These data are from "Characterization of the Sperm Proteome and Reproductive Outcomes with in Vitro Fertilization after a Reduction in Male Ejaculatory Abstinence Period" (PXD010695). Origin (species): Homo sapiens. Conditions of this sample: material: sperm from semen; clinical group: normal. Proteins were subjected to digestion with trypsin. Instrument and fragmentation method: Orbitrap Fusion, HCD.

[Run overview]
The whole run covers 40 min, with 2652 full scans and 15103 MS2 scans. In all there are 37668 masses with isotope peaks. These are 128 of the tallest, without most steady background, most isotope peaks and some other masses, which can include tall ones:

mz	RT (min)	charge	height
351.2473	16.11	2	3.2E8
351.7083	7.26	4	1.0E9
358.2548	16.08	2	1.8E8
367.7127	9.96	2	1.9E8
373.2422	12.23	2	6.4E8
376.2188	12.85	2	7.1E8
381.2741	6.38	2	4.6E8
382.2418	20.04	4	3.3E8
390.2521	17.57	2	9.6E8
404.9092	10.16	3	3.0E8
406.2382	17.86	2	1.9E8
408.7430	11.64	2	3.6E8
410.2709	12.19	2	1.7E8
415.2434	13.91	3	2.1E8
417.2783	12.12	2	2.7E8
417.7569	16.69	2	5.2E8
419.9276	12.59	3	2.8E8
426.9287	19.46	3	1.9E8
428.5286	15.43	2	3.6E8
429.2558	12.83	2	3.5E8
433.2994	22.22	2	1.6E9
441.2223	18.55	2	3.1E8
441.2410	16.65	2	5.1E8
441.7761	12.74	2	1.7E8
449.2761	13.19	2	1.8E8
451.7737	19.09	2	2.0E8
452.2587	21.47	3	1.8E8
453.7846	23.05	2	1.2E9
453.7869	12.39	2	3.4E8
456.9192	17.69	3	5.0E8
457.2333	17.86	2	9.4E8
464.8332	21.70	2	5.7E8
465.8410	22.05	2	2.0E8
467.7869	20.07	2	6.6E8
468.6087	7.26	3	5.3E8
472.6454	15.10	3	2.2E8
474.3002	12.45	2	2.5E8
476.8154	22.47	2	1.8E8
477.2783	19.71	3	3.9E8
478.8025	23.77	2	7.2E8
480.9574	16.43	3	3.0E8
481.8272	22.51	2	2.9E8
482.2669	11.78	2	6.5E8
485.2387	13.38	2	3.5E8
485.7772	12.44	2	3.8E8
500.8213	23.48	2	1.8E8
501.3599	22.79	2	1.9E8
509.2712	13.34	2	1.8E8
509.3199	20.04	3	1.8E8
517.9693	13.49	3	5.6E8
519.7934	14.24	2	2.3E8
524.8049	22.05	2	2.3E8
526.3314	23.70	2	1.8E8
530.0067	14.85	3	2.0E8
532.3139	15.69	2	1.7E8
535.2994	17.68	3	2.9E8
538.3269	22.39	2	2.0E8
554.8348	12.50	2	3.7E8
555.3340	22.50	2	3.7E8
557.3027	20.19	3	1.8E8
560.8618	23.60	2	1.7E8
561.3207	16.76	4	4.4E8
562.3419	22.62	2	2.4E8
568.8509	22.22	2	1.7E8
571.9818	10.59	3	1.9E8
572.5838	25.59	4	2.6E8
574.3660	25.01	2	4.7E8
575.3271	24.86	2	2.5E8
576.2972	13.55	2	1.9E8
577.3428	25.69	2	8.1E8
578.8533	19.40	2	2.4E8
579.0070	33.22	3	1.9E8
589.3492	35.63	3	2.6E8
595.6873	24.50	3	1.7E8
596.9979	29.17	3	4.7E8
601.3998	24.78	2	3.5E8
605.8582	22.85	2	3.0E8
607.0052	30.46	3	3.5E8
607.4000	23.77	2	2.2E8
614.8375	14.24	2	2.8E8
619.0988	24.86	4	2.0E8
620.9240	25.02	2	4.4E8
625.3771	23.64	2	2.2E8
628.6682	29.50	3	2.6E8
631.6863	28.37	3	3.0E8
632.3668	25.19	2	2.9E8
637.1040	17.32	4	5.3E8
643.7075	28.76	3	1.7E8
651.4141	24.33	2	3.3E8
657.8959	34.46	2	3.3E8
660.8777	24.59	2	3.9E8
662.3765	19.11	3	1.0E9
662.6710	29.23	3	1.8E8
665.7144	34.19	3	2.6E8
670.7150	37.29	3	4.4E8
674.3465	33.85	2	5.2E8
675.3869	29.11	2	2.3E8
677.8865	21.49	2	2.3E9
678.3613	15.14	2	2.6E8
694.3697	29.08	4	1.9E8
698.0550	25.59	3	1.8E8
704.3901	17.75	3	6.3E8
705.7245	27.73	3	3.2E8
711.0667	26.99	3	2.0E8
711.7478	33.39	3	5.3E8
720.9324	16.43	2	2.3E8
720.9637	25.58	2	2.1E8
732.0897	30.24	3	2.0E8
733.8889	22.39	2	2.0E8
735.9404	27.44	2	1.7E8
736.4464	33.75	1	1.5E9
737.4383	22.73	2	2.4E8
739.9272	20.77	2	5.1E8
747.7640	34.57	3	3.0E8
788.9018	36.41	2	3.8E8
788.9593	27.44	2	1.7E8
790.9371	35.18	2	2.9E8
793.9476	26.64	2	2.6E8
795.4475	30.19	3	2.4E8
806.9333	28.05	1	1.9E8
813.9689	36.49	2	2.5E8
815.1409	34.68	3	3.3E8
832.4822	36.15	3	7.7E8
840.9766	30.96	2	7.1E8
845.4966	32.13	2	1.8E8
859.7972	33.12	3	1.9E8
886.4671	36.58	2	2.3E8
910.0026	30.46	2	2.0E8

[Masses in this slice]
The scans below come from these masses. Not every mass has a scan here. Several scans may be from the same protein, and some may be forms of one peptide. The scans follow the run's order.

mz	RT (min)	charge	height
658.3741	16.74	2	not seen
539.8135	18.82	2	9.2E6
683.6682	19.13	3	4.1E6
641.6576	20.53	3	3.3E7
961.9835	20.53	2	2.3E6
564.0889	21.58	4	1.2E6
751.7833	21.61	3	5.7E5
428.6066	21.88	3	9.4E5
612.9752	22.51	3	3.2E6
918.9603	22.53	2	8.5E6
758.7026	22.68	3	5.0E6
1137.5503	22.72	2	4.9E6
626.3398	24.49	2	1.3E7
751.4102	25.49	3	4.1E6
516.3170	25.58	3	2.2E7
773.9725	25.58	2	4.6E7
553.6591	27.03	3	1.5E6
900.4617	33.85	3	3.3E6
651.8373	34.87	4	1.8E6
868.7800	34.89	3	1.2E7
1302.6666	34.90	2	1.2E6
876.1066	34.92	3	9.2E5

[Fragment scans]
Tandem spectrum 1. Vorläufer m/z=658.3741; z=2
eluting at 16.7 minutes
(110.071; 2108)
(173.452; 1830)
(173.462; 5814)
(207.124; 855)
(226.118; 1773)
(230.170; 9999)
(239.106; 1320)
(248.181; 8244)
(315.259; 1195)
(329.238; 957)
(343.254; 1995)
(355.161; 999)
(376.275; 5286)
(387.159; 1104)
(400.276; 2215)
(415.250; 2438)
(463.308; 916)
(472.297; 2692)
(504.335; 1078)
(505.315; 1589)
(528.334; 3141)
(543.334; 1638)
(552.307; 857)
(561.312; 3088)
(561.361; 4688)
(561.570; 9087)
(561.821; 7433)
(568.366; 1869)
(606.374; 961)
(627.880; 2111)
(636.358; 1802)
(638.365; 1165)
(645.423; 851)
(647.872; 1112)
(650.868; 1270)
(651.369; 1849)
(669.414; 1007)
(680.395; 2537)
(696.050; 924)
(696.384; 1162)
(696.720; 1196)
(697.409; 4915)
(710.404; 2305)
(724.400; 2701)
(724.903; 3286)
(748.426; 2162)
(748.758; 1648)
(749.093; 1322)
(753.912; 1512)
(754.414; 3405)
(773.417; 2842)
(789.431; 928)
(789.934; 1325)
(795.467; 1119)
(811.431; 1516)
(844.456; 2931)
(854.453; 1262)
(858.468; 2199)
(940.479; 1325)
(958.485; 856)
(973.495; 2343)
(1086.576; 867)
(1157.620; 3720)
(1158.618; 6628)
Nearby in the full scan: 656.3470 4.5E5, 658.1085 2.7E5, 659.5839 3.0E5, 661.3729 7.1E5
First choice: (tmt)-LEAHMEK(tmt) 99%
From: Protein Hook homolog 1 (HOOK1, Q9UJC3)
Labelled peaks:
  376.28 y1
  505.32 y2
  636.36 y3
  773.42 y4
  844.46 y5
  973.50 y6
  343.25 b1
  472.30 b2
  543.33 b3
  680.40 b4
  811.43 b5
  940.48 b6
  315.26 a1
  110.07 imm. H
  230.17 whole tag

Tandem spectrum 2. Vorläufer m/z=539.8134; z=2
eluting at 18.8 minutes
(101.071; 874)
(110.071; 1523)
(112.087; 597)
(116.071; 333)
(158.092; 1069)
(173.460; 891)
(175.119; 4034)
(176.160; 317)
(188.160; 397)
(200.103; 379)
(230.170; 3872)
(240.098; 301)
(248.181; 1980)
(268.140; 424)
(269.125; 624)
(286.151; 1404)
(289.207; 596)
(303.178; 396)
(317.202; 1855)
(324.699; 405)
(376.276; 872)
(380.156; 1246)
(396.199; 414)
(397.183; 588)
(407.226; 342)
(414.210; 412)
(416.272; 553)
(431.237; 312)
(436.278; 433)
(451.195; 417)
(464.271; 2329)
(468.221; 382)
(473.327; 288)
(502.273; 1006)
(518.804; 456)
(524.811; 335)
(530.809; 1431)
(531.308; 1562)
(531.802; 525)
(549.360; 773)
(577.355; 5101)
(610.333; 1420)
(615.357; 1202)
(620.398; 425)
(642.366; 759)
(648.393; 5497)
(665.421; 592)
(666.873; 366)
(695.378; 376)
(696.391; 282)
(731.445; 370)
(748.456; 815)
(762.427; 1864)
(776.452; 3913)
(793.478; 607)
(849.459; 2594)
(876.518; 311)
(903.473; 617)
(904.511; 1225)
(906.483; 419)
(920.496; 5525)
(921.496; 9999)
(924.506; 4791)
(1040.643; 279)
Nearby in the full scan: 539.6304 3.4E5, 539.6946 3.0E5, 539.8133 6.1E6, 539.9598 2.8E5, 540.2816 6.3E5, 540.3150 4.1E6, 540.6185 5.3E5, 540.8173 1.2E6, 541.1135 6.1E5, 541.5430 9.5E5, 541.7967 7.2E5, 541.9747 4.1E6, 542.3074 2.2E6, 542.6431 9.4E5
First choice: (tmt)-SFLAQQR 99%
From: Protein Hook homolog 1 (HOOK1, Q9UJC3) (or a close relative)
Labelled peaks:
  175.12 y1
  303.18 y2
  431.24 y3
  502.27 y4
  615.36 y5
  762.43 y6
  317.20 b1
  464.27 b2
  577.36 b3
  648.39 b4
  776.45 b5
  904.51 b6
  158.09 y1-NH3
  286.15 y2-NH3
  414.21 y3-NH3
  289.21 a1
  436.28 a2
  549.36 a3
  620.40 a4
  748.46 a5
  876.52 a6
  530.81 p-H2O^2
  200.10 int(AQ)
  101.07 imm. Q
  112.09 imm. R-NH3
  230.17 whole tag
  531.31 p-H2O^2 13C

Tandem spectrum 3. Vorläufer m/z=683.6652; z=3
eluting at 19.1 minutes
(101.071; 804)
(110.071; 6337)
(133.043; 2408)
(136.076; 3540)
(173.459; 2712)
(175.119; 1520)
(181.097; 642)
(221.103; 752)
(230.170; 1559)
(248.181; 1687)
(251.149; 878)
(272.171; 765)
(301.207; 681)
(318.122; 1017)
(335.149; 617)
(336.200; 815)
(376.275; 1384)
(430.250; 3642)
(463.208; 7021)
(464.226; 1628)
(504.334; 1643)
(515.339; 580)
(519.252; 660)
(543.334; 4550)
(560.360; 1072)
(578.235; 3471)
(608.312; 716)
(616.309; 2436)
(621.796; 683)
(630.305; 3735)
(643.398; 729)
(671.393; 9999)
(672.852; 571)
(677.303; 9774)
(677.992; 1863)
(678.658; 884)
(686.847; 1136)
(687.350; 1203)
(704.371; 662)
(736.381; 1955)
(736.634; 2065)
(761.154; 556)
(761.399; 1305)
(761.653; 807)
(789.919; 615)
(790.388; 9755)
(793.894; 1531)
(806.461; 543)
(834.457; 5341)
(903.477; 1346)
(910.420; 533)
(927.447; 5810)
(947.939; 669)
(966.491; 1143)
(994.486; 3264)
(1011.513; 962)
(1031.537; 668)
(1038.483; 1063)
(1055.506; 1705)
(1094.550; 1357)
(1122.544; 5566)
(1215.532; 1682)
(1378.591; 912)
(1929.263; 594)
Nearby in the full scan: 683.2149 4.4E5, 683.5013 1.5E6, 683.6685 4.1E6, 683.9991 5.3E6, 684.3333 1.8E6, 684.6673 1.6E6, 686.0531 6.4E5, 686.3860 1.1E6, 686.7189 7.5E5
First choice: (tmt)-AEIQYC(cam)QHLVDQC(cam)R 99%
From: Kinesin-like protein KIF9 (KIF9, Q9HAQ2)
Labelled peaks:
  175.12 y1
  335.15 y2
  463.21 y3
  578.24 y4
  677.30 y5
  790.39 y6
  927.45 y7
  464.23 y7^2
  1055.51 y8
  1215.53 y9
  1378.59 y10
  301.21 b1
  430.25 b2
  543.33 b3
  671.39 b4
  834.46 b5
  994.49 b6
  1122.54 b7
  630.31 b8^2
  686.85 b9^2
  736.38 b10^2
  793.89 b11^2
  318.12 y2-NH3
  910.42 y7-NH3
  1038.48 y8-NH3
  519.25 y8-H2O^2
  621.80 b8-NH3^2
  515.34 a3
  643.40 a4
  806.46 a5
  966.49 a6
  1094.55 a7
  677.99 p-NH3^3
  251.15 int(HL)
  101.07 imm. Q
  110.07 imm. H
  133.04 imm. C(cam)
  136.08 imm. Y
  230.17 whole tag
  687.35 b9^2 13C

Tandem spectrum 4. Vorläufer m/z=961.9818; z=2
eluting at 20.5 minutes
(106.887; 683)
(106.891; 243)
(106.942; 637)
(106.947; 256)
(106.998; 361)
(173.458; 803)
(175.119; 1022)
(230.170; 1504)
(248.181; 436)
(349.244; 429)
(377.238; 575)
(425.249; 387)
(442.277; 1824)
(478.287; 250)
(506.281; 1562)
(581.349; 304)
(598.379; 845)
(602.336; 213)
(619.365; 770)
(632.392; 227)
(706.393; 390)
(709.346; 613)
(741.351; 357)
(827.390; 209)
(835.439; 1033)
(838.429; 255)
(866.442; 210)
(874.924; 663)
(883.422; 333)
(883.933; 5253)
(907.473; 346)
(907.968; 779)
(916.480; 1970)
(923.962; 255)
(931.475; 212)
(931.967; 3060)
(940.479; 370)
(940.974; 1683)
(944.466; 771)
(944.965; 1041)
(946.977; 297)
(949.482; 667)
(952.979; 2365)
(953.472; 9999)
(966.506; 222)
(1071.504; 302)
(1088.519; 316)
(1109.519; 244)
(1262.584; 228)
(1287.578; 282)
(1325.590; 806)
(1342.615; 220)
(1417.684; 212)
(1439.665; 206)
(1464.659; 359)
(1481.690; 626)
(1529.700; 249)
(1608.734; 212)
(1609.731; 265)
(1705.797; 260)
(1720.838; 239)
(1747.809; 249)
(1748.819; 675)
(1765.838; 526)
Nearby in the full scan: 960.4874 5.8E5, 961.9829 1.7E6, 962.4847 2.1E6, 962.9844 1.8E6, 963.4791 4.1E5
First choice: (tmt)-FELSENC(cam)SERPGLR 99%
From: Dynactin subunit 1 (DCTN1, Q14203)
Labelled peaks:
  175.12 y1
  442.28 y4
  598.38 y5
  1088.52 y9
  1417.68 y12
  709.35 y12^2
  377.24 b1
  506.28 b2
  619.37 b3
  706.39 b4
  835.44 b5
  949.48 b6
  1109.52 b7
  1325.59 b9
  1481.69 b10
  741.35 b10^2
  874.92 b13^2
  425.25 y4-NH3
  581.35 y5-NH3
  1071.50 y9-NH3
  1287.58 y11-NH3
  1529.70 y13-NH3
  931.48 b6-H2O
  1464.66 b10-NH3
  349.24 a1
  478.29 a2
  952.98 p-H2O^2
  953.47 p-NH3^2
  230.17 whole tag

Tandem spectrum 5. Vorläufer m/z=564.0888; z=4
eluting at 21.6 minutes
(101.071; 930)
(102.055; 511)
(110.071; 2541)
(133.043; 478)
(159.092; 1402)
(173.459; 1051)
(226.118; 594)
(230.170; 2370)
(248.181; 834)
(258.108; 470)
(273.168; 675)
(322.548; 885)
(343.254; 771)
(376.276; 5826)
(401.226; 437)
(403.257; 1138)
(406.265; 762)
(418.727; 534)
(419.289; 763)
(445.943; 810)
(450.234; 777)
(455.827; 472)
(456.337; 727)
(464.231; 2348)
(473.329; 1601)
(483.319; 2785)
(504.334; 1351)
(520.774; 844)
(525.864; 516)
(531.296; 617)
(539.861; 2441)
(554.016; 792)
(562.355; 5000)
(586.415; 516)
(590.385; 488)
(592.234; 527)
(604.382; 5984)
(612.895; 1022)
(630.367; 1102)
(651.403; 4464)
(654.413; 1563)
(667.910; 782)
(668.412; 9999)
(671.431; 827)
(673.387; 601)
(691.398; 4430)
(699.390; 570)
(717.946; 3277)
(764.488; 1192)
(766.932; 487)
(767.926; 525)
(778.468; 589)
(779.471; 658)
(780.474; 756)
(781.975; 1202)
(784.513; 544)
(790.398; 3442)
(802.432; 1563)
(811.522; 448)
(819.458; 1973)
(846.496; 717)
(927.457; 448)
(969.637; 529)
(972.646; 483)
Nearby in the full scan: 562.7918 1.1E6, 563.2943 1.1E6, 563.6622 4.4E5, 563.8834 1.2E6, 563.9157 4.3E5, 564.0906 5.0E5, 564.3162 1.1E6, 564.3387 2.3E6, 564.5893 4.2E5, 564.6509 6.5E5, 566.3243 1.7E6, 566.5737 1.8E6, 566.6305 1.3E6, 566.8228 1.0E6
First choice: (tmt)-HK(tmt)IQLEQVQEWK(tmt) 99%
From: Dynactin subunit 1 (DCTN1, Q14203)
Labelled peaks:
  376.28 y1
  562.36 y2
  691.40 y3
  819.46 y4
  419.29 b3^2
  483.32 b4^2
  322.55 b4^3
  539.86 b5^2
  604.38 b6^2
  403.26 b6^3
  668.41 b7^2
  445.94 b7^3
  717.95 b8^2
  781.98 b9^2
  846.50 b10^2
  273.17 y2-NH3^2
  673.39 y3-H2O
  802.43 y4-NH3
  401.23 y4-H2O^2
  258.11 int(EQ)
  101.07 imm. Q
  102.06 imm. E
  110.07 imm. H
  159.09 imm. W
  230.17 whole tag

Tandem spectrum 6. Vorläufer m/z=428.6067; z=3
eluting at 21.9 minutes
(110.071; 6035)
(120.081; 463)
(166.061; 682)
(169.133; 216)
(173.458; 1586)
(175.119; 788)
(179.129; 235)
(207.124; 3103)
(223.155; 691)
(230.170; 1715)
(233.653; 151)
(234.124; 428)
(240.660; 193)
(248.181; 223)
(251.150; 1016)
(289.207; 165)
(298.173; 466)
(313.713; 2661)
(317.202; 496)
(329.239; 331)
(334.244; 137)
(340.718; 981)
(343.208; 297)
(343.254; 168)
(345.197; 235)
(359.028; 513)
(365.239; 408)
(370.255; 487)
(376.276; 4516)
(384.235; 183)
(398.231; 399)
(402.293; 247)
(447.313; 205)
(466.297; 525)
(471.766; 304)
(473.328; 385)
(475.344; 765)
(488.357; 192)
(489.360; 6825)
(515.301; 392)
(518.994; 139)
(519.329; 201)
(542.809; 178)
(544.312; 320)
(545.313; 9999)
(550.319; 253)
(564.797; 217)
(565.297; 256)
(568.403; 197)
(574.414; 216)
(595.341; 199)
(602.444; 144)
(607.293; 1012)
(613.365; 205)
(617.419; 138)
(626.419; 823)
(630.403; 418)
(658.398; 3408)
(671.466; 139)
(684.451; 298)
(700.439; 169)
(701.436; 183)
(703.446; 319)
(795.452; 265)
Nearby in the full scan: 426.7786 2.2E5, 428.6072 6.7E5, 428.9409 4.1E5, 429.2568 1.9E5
First choice: (tmt)-SIDIHLK(tmt) 95%
From: Kinesin-like protein KIF9 (KIF9, Q9HAQ2)
Labelled peaks:
  376.28 y1
  489.36 y2
  626.42 y3
  313.71 y3^2
  370.26 y4^2
  317.20 b1
  545.31 b3
  658.40 b4
  795.45 b5
  398.23 b5^2
  289.21 a1
  402.29 a2
  630.40 a4
  223.16 int(IH-CO)
  251.15 int(IH)
  110.07 imm. H
  230.17 whole tag

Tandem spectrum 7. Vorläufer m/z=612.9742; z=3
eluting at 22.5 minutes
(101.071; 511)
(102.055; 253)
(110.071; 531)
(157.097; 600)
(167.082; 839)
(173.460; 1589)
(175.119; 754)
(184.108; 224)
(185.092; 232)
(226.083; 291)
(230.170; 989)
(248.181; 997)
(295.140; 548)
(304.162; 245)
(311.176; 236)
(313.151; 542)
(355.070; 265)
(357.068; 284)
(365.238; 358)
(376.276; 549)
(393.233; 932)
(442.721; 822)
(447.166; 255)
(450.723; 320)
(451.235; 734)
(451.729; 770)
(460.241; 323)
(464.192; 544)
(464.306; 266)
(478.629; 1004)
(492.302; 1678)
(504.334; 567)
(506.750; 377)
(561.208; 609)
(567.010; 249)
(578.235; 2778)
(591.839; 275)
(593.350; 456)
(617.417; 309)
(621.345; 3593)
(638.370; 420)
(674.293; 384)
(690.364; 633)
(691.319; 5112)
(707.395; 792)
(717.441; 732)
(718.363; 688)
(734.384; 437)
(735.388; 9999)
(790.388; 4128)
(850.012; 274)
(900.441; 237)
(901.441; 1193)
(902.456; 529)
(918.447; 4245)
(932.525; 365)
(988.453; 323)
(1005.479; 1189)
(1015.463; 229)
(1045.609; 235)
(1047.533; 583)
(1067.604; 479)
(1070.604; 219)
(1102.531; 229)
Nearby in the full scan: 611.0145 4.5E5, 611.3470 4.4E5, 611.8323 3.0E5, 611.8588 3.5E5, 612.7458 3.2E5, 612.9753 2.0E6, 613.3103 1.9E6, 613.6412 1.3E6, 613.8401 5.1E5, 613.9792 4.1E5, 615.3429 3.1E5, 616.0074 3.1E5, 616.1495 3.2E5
First choice: (tmt)-YVENPSQVLNC(cam)ER 99%
From: Nuclear pore complex protein Nup155 (NUP155, O75694)
Labelled peaks:
  175.12 y1
  304.16 y2
  464.19 y3
  578.24 y4
  691.32 y5
  790.39 y6
  918.45 y7
  1005.48 y8
  1102.53 y9
  393.23 b1
  492.30 b2
  621.35 b3
  735.39 b4
  1047.53 b7
  447.17 y3-NH3
  561.21 y4-NH3
  674.29 y5-NH3
  900.44 y7-H2O
  450.72 y7-H2O^2
  988.45 y8-NH3
  718.36 b4-NH3
  365.24 a1
  464.31 a2
  593.35 a3
  707.40 a4
  157.10 int(PS-CO)
  167.08 int(PS-H2O)
  185.09 int(PS)
  295.14 int(PSQ-H2O)
  313.15 int(PSQ)
  101.07 imm. Q
  102.06 imm. E
  230.17 whole tag

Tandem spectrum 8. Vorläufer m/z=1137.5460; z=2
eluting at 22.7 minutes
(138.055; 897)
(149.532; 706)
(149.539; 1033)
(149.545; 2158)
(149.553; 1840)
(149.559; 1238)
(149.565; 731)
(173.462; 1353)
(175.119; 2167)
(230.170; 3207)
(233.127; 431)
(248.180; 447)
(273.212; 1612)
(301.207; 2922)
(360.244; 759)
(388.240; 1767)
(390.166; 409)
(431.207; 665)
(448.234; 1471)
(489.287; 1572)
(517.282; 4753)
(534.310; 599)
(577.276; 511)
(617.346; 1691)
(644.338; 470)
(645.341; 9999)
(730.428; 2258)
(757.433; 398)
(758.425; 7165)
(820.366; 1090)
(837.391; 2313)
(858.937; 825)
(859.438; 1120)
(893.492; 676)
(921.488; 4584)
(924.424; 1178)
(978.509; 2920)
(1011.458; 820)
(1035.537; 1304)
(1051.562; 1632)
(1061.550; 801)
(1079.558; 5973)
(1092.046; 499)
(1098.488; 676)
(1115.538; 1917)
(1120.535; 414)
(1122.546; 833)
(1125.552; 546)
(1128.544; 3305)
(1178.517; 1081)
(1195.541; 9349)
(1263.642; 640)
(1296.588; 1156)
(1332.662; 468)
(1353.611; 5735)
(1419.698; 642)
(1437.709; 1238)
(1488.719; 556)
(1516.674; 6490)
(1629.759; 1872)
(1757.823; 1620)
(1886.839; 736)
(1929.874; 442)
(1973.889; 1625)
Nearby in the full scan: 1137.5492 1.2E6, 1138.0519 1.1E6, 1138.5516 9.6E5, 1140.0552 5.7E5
First choice: (tmt)-ASEQIYGTPSSSPYEC(cam)LR 99%
From: Dynactin subunit 1 (DCTN1, Q14203)
Labelled peaks:
  175.12 y1
  448.23 y3
  577.28 y4
  837.39 y6
  924.42 y7
  1011.46 y8
  1098.49 y9
  1195.54 y10
  1296.59 y11
  1353.61 y12
  1516.67 y13
  1629.76 y14
  1757.82 y15
  1973.89 y17
  301.21 b1
  388.24 b2
  517.28 b3
  645.34 b4
  758.43 b5
  921.49 b6
  978.51 b7
  1079.56 b8
  1263.64 b10
  1437.71 b12
  431.21 y3-NH3
  820.37 y6-NH3
  1178.52 y10-NH3
  1061.55 b8-H2O
  1332.66 b11-H2O
  1419.70 b12-H2O
  273.21 a1
  360.24 a2
  489.29 a3
  617.35 a4
  730.43 a5
  893.49 a6
  1051.56 a8
  1128.54 p-H2O^2
  390.17 int(PYE)
  230.17 whole tag

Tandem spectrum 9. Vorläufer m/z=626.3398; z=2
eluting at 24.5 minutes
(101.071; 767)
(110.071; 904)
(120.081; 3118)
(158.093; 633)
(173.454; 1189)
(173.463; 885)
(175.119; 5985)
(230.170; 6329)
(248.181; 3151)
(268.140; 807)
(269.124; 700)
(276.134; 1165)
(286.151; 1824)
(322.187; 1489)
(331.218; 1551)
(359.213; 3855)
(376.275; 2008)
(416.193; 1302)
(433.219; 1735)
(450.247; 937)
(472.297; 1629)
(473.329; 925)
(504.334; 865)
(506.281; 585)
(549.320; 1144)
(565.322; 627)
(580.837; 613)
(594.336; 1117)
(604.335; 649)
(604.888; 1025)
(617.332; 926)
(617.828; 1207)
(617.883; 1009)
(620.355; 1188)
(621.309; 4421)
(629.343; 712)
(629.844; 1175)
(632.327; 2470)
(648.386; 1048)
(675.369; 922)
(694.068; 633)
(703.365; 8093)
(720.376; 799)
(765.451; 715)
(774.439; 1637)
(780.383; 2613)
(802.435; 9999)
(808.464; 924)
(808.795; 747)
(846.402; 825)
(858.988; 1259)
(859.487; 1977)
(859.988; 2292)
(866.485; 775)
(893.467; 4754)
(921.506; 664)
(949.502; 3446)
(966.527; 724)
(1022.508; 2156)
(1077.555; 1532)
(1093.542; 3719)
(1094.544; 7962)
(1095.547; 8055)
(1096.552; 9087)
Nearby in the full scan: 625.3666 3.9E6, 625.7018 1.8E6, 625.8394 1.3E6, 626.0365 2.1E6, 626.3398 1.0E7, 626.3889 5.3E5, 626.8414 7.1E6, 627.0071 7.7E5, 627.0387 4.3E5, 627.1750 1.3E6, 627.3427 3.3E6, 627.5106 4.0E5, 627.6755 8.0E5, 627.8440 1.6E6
First choice: (tmt)-ELC(cam)AVFQR 99%
From: RIB43A-like with coiled-coils protein 1 (RIBC1, Q8N443)
Labelled peaks:
  175.12 y1
  450.25 y3
  549.32 y4
  620.36 y5
  780.38 y6
  893.47 y7
  359.21 b1
  472.30 b2
  632.33 b3
  703.37 b4
  802.44 b5
  949.50 b6
  1077.56 b7
  158.09 y1-NH3
  286.15 y2-NH3
  433.22 y3-NH3
  331.22 a1
  604.34 a3
  675.37 a4
  774.44 a5
  921.51 a6
  617.33 p-H2O^2
  617.83 p-NH3^2
  276.13 int(FQ)
  101.07 imm. Q
  120.08 imm. F
  230.17 whole tag

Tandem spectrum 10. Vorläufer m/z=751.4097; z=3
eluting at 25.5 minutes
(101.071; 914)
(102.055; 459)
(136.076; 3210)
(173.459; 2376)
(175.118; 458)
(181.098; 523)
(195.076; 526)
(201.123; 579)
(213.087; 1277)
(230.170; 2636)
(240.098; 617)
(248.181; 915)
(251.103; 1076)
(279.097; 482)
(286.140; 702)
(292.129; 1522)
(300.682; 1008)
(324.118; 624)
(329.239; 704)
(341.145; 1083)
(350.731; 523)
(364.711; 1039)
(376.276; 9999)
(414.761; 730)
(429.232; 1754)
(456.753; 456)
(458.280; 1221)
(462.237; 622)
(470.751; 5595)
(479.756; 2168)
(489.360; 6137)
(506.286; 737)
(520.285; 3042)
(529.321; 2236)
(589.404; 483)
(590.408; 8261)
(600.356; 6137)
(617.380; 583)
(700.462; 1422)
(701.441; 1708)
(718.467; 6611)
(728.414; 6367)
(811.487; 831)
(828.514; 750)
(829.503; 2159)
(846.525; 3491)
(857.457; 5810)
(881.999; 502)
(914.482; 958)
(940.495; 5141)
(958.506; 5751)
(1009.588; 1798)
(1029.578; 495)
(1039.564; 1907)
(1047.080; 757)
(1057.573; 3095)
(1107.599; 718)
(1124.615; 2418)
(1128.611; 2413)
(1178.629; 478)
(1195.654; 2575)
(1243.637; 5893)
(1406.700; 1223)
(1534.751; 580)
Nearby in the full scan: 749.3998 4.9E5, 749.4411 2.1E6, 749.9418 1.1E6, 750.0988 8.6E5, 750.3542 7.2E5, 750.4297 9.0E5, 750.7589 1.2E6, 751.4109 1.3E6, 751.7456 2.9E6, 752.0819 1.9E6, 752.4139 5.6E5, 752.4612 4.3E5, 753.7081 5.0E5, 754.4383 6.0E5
First choice: (tmt)-VEAAQETVADYQQTIK(tmt) 99%
From: Dynactin subunit 1 (DCTN1, Q14203)
Labelled peaks:
  376.28 y1
  489.36 y2
  590.41 y3
  718.47 y4
  846.53 y5
  1009.59 y6
  1124.62 y7
  1195.65 y8
  329.24 b1
  458.28 b2
  529.32 b3
  600.36 b4
  728.41 b5
  857.46 b6
  958.51 b7
  1057.57 b8
  1128.61 b9
  1243.64 b10
  1406.70 b11
  1534.75 b12
  700.46 y4-H2O
  701.44 y4-NH3
  350.73 y4-H2O^2
  828.51 y5-H2O
  829.50 y5-NH3
  414.76 y5-H2O^2
  1178.63 y8-NH3
  940.50 b7-H2O
  1039.56 b8-H2O
  1029.58 a8
  201.12 int(TV)
  251.10 int(DY-CO)
  279.10 int(DY)
  286.14 int(VAD)
  292.13 int(YQ)
  101.07 imm. Q
  102.06 imm. E
  136.08 imm. Y
  230.17 whole tag

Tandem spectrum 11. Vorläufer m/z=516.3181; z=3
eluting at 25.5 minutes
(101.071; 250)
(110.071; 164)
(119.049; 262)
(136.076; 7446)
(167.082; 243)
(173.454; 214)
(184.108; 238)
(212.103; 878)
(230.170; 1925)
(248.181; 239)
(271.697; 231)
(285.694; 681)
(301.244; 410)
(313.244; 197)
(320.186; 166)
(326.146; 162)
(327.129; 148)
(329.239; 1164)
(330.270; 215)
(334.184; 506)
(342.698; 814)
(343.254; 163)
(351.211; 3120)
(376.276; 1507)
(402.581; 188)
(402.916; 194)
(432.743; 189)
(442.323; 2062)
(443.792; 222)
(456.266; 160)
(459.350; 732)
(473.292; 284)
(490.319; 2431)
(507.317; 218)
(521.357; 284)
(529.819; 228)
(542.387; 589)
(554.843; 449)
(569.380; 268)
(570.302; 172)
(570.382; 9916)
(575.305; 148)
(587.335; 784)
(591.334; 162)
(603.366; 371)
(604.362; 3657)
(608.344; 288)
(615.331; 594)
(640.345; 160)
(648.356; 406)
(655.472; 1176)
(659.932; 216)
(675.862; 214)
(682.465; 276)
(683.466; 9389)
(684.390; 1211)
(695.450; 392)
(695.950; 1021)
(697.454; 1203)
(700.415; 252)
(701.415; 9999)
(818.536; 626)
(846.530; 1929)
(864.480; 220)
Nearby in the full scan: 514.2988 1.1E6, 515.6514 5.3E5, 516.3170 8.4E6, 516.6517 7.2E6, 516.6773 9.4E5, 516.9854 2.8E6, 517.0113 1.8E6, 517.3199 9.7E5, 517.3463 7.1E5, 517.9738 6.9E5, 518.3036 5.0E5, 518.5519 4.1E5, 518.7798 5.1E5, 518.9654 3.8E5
First choice: (tmt)-VLQLYPNNK(tmt) 99%
From: Peptidyl-prolyl cis-trans isomerase FKBP4 (FKBP4, Q02790)
Labelled peaks:
  376.28 y1
  490.32 y2
  604.36 y3
  701.42 y4
  351.21 y4^2
  864.48 y5
  432.74 y5^2
  329.24 b1
  442.32 b2
  570.38 b3
  683.47 b4
  846.53 b5
  473.29 y2-NH3
  587.34 y3-NH3
  684.39 y4-NH3
  342.70 y4-NH3^2
  301.24 a1
  542.39 a3
  655.47 a4
  818.54 a5
  184.11 int(PN-CO)
  212.10 int(PN)
  326.15 int(PNN)
  101.07 imm. Q
  136.08 imm. Y
  230.17 whole tag

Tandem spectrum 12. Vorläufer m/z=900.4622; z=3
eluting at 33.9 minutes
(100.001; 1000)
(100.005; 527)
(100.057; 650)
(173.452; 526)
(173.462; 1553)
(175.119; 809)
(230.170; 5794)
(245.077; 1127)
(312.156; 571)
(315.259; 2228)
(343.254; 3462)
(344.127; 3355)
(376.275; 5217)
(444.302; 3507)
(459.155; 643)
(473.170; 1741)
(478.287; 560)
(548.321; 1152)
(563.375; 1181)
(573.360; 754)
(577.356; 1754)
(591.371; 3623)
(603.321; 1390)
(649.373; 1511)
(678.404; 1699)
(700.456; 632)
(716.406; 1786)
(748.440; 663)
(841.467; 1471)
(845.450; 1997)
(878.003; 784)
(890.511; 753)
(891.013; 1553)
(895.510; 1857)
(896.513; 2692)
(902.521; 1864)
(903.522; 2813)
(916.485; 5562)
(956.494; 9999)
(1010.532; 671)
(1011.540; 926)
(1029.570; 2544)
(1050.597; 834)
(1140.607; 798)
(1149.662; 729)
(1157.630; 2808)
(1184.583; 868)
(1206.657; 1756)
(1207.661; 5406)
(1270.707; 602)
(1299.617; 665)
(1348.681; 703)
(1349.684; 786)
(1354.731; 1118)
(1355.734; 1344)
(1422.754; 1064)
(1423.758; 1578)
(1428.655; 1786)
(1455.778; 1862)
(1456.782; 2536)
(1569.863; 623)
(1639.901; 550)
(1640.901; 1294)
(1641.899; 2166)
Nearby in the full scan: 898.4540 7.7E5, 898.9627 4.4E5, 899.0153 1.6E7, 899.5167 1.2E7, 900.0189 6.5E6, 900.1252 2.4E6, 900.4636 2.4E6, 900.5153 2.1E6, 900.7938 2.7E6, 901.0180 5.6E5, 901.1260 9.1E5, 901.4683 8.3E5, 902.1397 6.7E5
First choice: (tmt)-TFVTYDPMDEIQIAEINSQVR picked at isotope +1 99%
From: Kinesin-like protein KIF9 (KIF9, Q9HAQ2)
Labelled peaks:
  175.12 y1
  603.32 y5
  716.41 y6
  845.45 y7
  916.49 y8
  1029.57 y9
  1157.63 y10
  1270.71 y11
  478.29 b2
  577.36 b3
  678.40 b4
  841.47 b5
  956.49 b6
  1184.58 b8
  1299.62 b9
  1428.66 b10
  1140.61 y10-NH3
  1349.68 p^2
  344.13 int(DPM)
  459.16 int(DPMD)
  473.17 int(PMDE)
  230.17 whole tag

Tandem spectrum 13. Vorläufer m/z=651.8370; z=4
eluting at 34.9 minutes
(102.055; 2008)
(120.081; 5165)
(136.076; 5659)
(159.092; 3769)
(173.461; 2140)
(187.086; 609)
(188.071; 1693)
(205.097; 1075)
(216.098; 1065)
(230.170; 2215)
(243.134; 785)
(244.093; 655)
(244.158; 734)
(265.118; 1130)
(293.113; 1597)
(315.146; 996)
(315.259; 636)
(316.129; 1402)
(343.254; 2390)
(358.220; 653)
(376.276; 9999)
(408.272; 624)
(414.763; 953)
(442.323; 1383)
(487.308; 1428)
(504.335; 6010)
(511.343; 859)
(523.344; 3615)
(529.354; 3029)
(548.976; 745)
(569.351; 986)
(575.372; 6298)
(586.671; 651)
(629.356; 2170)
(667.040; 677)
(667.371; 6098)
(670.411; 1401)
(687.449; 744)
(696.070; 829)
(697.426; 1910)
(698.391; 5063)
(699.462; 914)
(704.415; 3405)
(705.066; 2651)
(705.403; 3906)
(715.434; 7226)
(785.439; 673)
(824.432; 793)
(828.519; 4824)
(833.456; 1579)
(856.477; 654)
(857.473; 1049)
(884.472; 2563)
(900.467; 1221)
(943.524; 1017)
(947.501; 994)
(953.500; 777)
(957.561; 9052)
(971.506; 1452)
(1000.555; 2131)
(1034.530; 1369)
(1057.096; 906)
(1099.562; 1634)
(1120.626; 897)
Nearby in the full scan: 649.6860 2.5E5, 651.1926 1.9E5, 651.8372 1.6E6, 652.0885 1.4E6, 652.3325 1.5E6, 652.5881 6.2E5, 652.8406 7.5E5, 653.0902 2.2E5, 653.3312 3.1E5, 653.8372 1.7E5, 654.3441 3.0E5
First choice: (tmt)-IVSWLEYESSFSNEEAQK(tmt) 99%
From: Peptidyl-prolyl cis-trans isomerase FKBP4 (FKBP4, Q02790)
Labelled peaks:
  376.28 y1
  504.34 y2
  575.37 y3
  704.42 y4
  833.46 y5
  947.50 y6
  1034.53 y7
  343.25 b1
  442.32 b2
  529.35 b3
  715.43 b4
  828.52 b5
  957.56 b6
  1120.63 b7
  487.31 y2-NH3
  244.16 y2-NH3^2
  511.34 b3-H2O
  697.43 b4-H2O
  315.26 a1
  216.10 int(NE-CO)
  243.13 int(LE)
  244.09 int(NE)
  265.12 int(EY-CO)
  293.11 int(EY)
  102.06 imm. E
  120.08 imm. F
  136.08 imm. Y
  159.09 imm. W
  230.17 whole tag

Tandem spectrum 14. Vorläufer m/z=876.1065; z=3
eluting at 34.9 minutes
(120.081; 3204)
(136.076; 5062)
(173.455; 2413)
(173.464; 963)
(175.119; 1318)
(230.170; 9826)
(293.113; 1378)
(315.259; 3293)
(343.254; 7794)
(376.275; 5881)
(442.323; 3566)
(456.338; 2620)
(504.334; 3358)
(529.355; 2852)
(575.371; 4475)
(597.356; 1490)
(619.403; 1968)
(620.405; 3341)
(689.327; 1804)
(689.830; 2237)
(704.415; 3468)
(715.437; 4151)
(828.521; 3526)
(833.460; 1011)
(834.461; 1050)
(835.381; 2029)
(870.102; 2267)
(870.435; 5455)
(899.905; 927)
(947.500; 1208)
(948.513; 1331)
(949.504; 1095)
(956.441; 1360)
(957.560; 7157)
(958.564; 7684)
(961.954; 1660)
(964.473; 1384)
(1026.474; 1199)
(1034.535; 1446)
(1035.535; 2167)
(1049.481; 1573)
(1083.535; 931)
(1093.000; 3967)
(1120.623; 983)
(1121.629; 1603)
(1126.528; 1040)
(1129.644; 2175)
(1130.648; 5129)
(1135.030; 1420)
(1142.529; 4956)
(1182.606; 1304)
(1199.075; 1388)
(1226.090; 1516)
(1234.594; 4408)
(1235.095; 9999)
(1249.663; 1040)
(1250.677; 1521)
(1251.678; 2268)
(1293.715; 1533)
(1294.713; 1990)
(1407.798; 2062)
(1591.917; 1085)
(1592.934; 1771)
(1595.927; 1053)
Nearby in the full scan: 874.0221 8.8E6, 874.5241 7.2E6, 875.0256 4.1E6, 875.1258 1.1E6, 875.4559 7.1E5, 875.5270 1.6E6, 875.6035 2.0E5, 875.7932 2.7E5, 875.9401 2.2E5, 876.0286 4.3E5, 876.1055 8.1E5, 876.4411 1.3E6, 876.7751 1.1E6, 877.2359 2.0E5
First choice: unassigned

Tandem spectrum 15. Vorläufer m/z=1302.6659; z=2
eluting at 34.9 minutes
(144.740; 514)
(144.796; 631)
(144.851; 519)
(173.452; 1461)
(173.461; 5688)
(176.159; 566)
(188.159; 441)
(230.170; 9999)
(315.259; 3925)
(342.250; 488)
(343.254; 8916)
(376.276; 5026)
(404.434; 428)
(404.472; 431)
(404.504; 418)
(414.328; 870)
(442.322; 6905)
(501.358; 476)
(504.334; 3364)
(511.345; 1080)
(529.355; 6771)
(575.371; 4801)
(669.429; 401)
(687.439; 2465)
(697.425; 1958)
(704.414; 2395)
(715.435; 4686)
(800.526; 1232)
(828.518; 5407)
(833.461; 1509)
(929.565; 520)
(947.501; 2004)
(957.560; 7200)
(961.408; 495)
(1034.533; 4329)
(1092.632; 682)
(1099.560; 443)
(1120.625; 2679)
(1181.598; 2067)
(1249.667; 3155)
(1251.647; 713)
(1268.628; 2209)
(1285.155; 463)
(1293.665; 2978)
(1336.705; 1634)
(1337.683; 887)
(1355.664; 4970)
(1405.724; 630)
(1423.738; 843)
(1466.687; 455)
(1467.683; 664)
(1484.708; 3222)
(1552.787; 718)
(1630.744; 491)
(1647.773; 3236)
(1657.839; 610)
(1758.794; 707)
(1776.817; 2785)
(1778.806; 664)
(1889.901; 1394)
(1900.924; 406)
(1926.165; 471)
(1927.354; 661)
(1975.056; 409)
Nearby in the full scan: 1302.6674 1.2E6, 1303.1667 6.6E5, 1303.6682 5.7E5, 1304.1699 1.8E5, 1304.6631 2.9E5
The same neutral mass as scan 13, in a different charge state and at about the same time. Shared peaks include scan 13's b7, y1, y2, y3, y4, y5, y6 and y7.
First choice: (tmt)-IVSWLEYESSFSNEEAQK(tmt) 99%
From: Peptidyl-prolyl cis-trans isomerase FKBP4 (FKBP4, Q02790)
Labelled peaks:
  376.28 y1
  504.33 y2
  575.37 y3
  704.41 y4
  833.46 y5
  947.50 y6
  1034.53 y7
  1181.60 y8
  1268.63 y9
  1355.66 y10
  1484.71 y11
  1647.77 y12
  1776.82 y13
  1889.90 y14
  343.25 b1
  442.32 b2
  529.36 b3
  715.44 b4
  828.52 b5
  957.56 b6
  1120.63 b7
  1249.67 b8
  1336.71 b9
  1423.74 b10
  1657.84 b12
  1900.92 b14
  1466.69 y11-H2O
  1467.68 y11-NH3
  1630.74 y12-NH3
  1758.79 y13-H2O
  511.35 b3-H2O
  697.43 b4-H2O
  1405.72 b10-H2O
  1552.79 b11-H2O
  315.26 a1
  414.33 a2
  501.36 a3
  687.44 a4
  800.53 a5
  929.57 a6
  1092.63 a7
  1293.67 p-H2O^2
  230.17 whole tag

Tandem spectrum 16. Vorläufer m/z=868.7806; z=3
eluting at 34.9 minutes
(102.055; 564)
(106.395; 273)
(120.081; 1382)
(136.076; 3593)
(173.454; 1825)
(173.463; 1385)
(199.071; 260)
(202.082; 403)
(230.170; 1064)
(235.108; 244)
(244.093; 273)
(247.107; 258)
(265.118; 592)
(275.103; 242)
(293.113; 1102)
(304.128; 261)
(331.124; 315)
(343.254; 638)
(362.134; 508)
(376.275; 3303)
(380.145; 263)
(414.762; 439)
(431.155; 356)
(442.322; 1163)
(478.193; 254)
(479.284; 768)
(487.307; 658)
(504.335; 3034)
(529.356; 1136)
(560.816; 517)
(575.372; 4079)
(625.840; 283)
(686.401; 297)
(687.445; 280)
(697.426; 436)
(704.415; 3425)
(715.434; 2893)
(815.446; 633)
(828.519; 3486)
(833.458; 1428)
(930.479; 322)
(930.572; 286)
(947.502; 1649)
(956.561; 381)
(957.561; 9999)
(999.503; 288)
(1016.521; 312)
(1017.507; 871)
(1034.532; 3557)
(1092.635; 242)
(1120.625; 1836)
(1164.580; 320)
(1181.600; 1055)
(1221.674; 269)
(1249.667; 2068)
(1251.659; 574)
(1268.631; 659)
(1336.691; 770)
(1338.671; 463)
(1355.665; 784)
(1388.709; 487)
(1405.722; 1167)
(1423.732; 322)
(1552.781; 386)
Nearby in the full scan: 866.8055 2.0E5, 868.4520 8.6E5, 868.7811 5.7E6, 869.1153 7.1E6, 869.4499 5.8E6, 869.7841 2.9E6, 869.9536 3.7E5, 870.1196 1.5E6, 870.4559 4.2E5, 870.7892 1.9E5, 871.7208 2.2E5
Same neutral mass as scan 13, at another charge and at about the same time. Shared peaks include scan 13's b7, y1, y2, y3, y4, y5, y6 and y7.
First choice: (tmt)-IVSWLEYESSFSNEEAQK(tmt) 99%
From: Peptidyl-prolyl cis-trans isomerase FKBP4 (FKBP4, Q02790)
Labelled peaks:
  376.28 y1
  504.34 y2
  575.37 y3
  704.42 y4
  833.46 y5
  947.50 y6
  1034.53 y7
  1181.60 y8
  1268.63 y9
  1355.67 y10
  343.25 b1
  442.32 b2
  529.36 b3
  715.43 b4
  828.52 b5
  957.56 b6
  1120.63 b7
  1249.67 b8
  1336.69 b9
  1423.73 b10
  487.31 y2-NH3
  686.40 y4-H2O
  815.45 y5-H2O
  930.48 y6-NH3
  1016.52 y7-H2O
  1017.51 y7-NH3
  1164.58 y8-NH3
  697.43 b4-H2O
  1405.72 b10-H2O
  1552.78 b11-H2O
  1092.64 a7
  1221.67 a8
  202.08 int(SN)
  235.11 int(SF)
  244.09 int(NE)
  265.12 int(EY-CO)
  275.10 int(EY-H2O)
  293.11 int(EY)
  331.12 int(SNE)
  362.13 int(YES-H2O)
  380.15 int(YES)
  478.19 int(FSNE)
  102.06 imm. E
  120.08 imm. F
  136.08 imm. Y
  230.17 whole tag

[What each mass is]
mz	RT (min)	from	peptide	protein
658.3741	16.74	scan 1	(tmt)-LEAHMEK(tmt)	HOOK1
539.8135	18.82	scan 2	(tmt)-SFLAQQR	HOOK1 (or a close relative)
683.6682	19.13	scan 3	(tmt)-AEIQYC(cam)QHLVDQC(cam)R	KIF9
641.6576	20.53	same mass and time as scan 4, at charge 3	(tmt)-FELSENC(cam)SERPGLR	DCTN1
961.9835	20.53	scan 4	(tmt)-FELSENC(cam)SERPGLR	DCTN1
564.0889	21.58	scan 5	(tmt)-HK(tmt)IQLEQVQEWK(tmt)	DCTN1
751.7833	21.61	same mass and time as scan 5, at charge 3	(tmt)-HK(tmt)IQLEQVQEWK(tmt)	DCTN1
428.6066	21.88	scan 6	(tmt)-SIDIHLK(tmt)	KIF9
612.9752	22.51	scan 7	(tmt)-YVENPSQVLNC(cam)ER	NUP155
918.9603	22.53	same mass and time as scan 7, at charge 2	(tmt)-YVENPSQVLNC(cam)ER	NUP155
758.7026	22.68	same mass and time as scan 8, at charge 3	(tmt)-ASEQIYGTPSSSPYEC(cam)LR	DCTN1
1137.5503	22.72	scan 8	(tmt)-ASEQIYGTPSSSPYEC(cam)LR	DCTN1
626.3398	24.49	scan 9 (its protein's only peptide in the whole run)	(tmt)-ELC(cam)AVFQR	RIBC1 (rests on one peptide)
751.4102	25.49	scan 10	(tmt)-VEAAQETVADYQQTIK(tmt)	DCTN1
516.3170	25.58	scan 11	(tmt)-VLQLYPNNK(tmt)	FKBP4
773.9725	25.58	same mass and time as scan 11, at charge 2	(tmt)-VLQLYPNNK(tmt)	FKBP4
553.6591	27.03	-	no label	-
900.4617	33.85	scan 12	(tmt)-TFVTYDPMDEIQIAEINSQVR picked at isotope +1	KIF9
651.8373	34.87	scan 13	(tmt)-IVSWLEYESSFSNEEAQK(tmt)	FKBP4
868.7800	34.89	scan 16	(tmt)-IVSWLEYESSFSNEEAQK(tmt)	FKBP4
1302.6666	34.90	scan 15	(tmt)-IVSWLEYESSFSNEEAQK(tmt)	FKBP4
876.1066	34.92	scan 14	no label	-

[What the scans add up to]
- Scans 1 and 2: 2 peptides of Protein Hook homolog 1 (HOOK1, Q9UJC3). These scans cover residues 550-556 and 703-709 of its 728 residues. 1 of the peptides could also come from a close relative.
- Scans 3, 6 and 12: 3 peptides of Kinesin-like protein KIF9 (KIF9, Q9HAQ2). These scans cover residues 32-38, 380-400 and 682-695 of its 790 residues.
- Scans 4, 5, 8 and 10: 4 peptides of Dynactin subunit 1 (DCTN1, Q14203). These scans cover residues 251-262, 503-518, 630-643 and 873-890 of its 1278 residues.
- Scans 11, 13, 15 and 16: 2 peptides of Peptidyl-prolyl cis-trans isomerase FKBP4 (FKBP4, Q02790). These scans cover residues 296-313 and 379-387 of its 459 residues.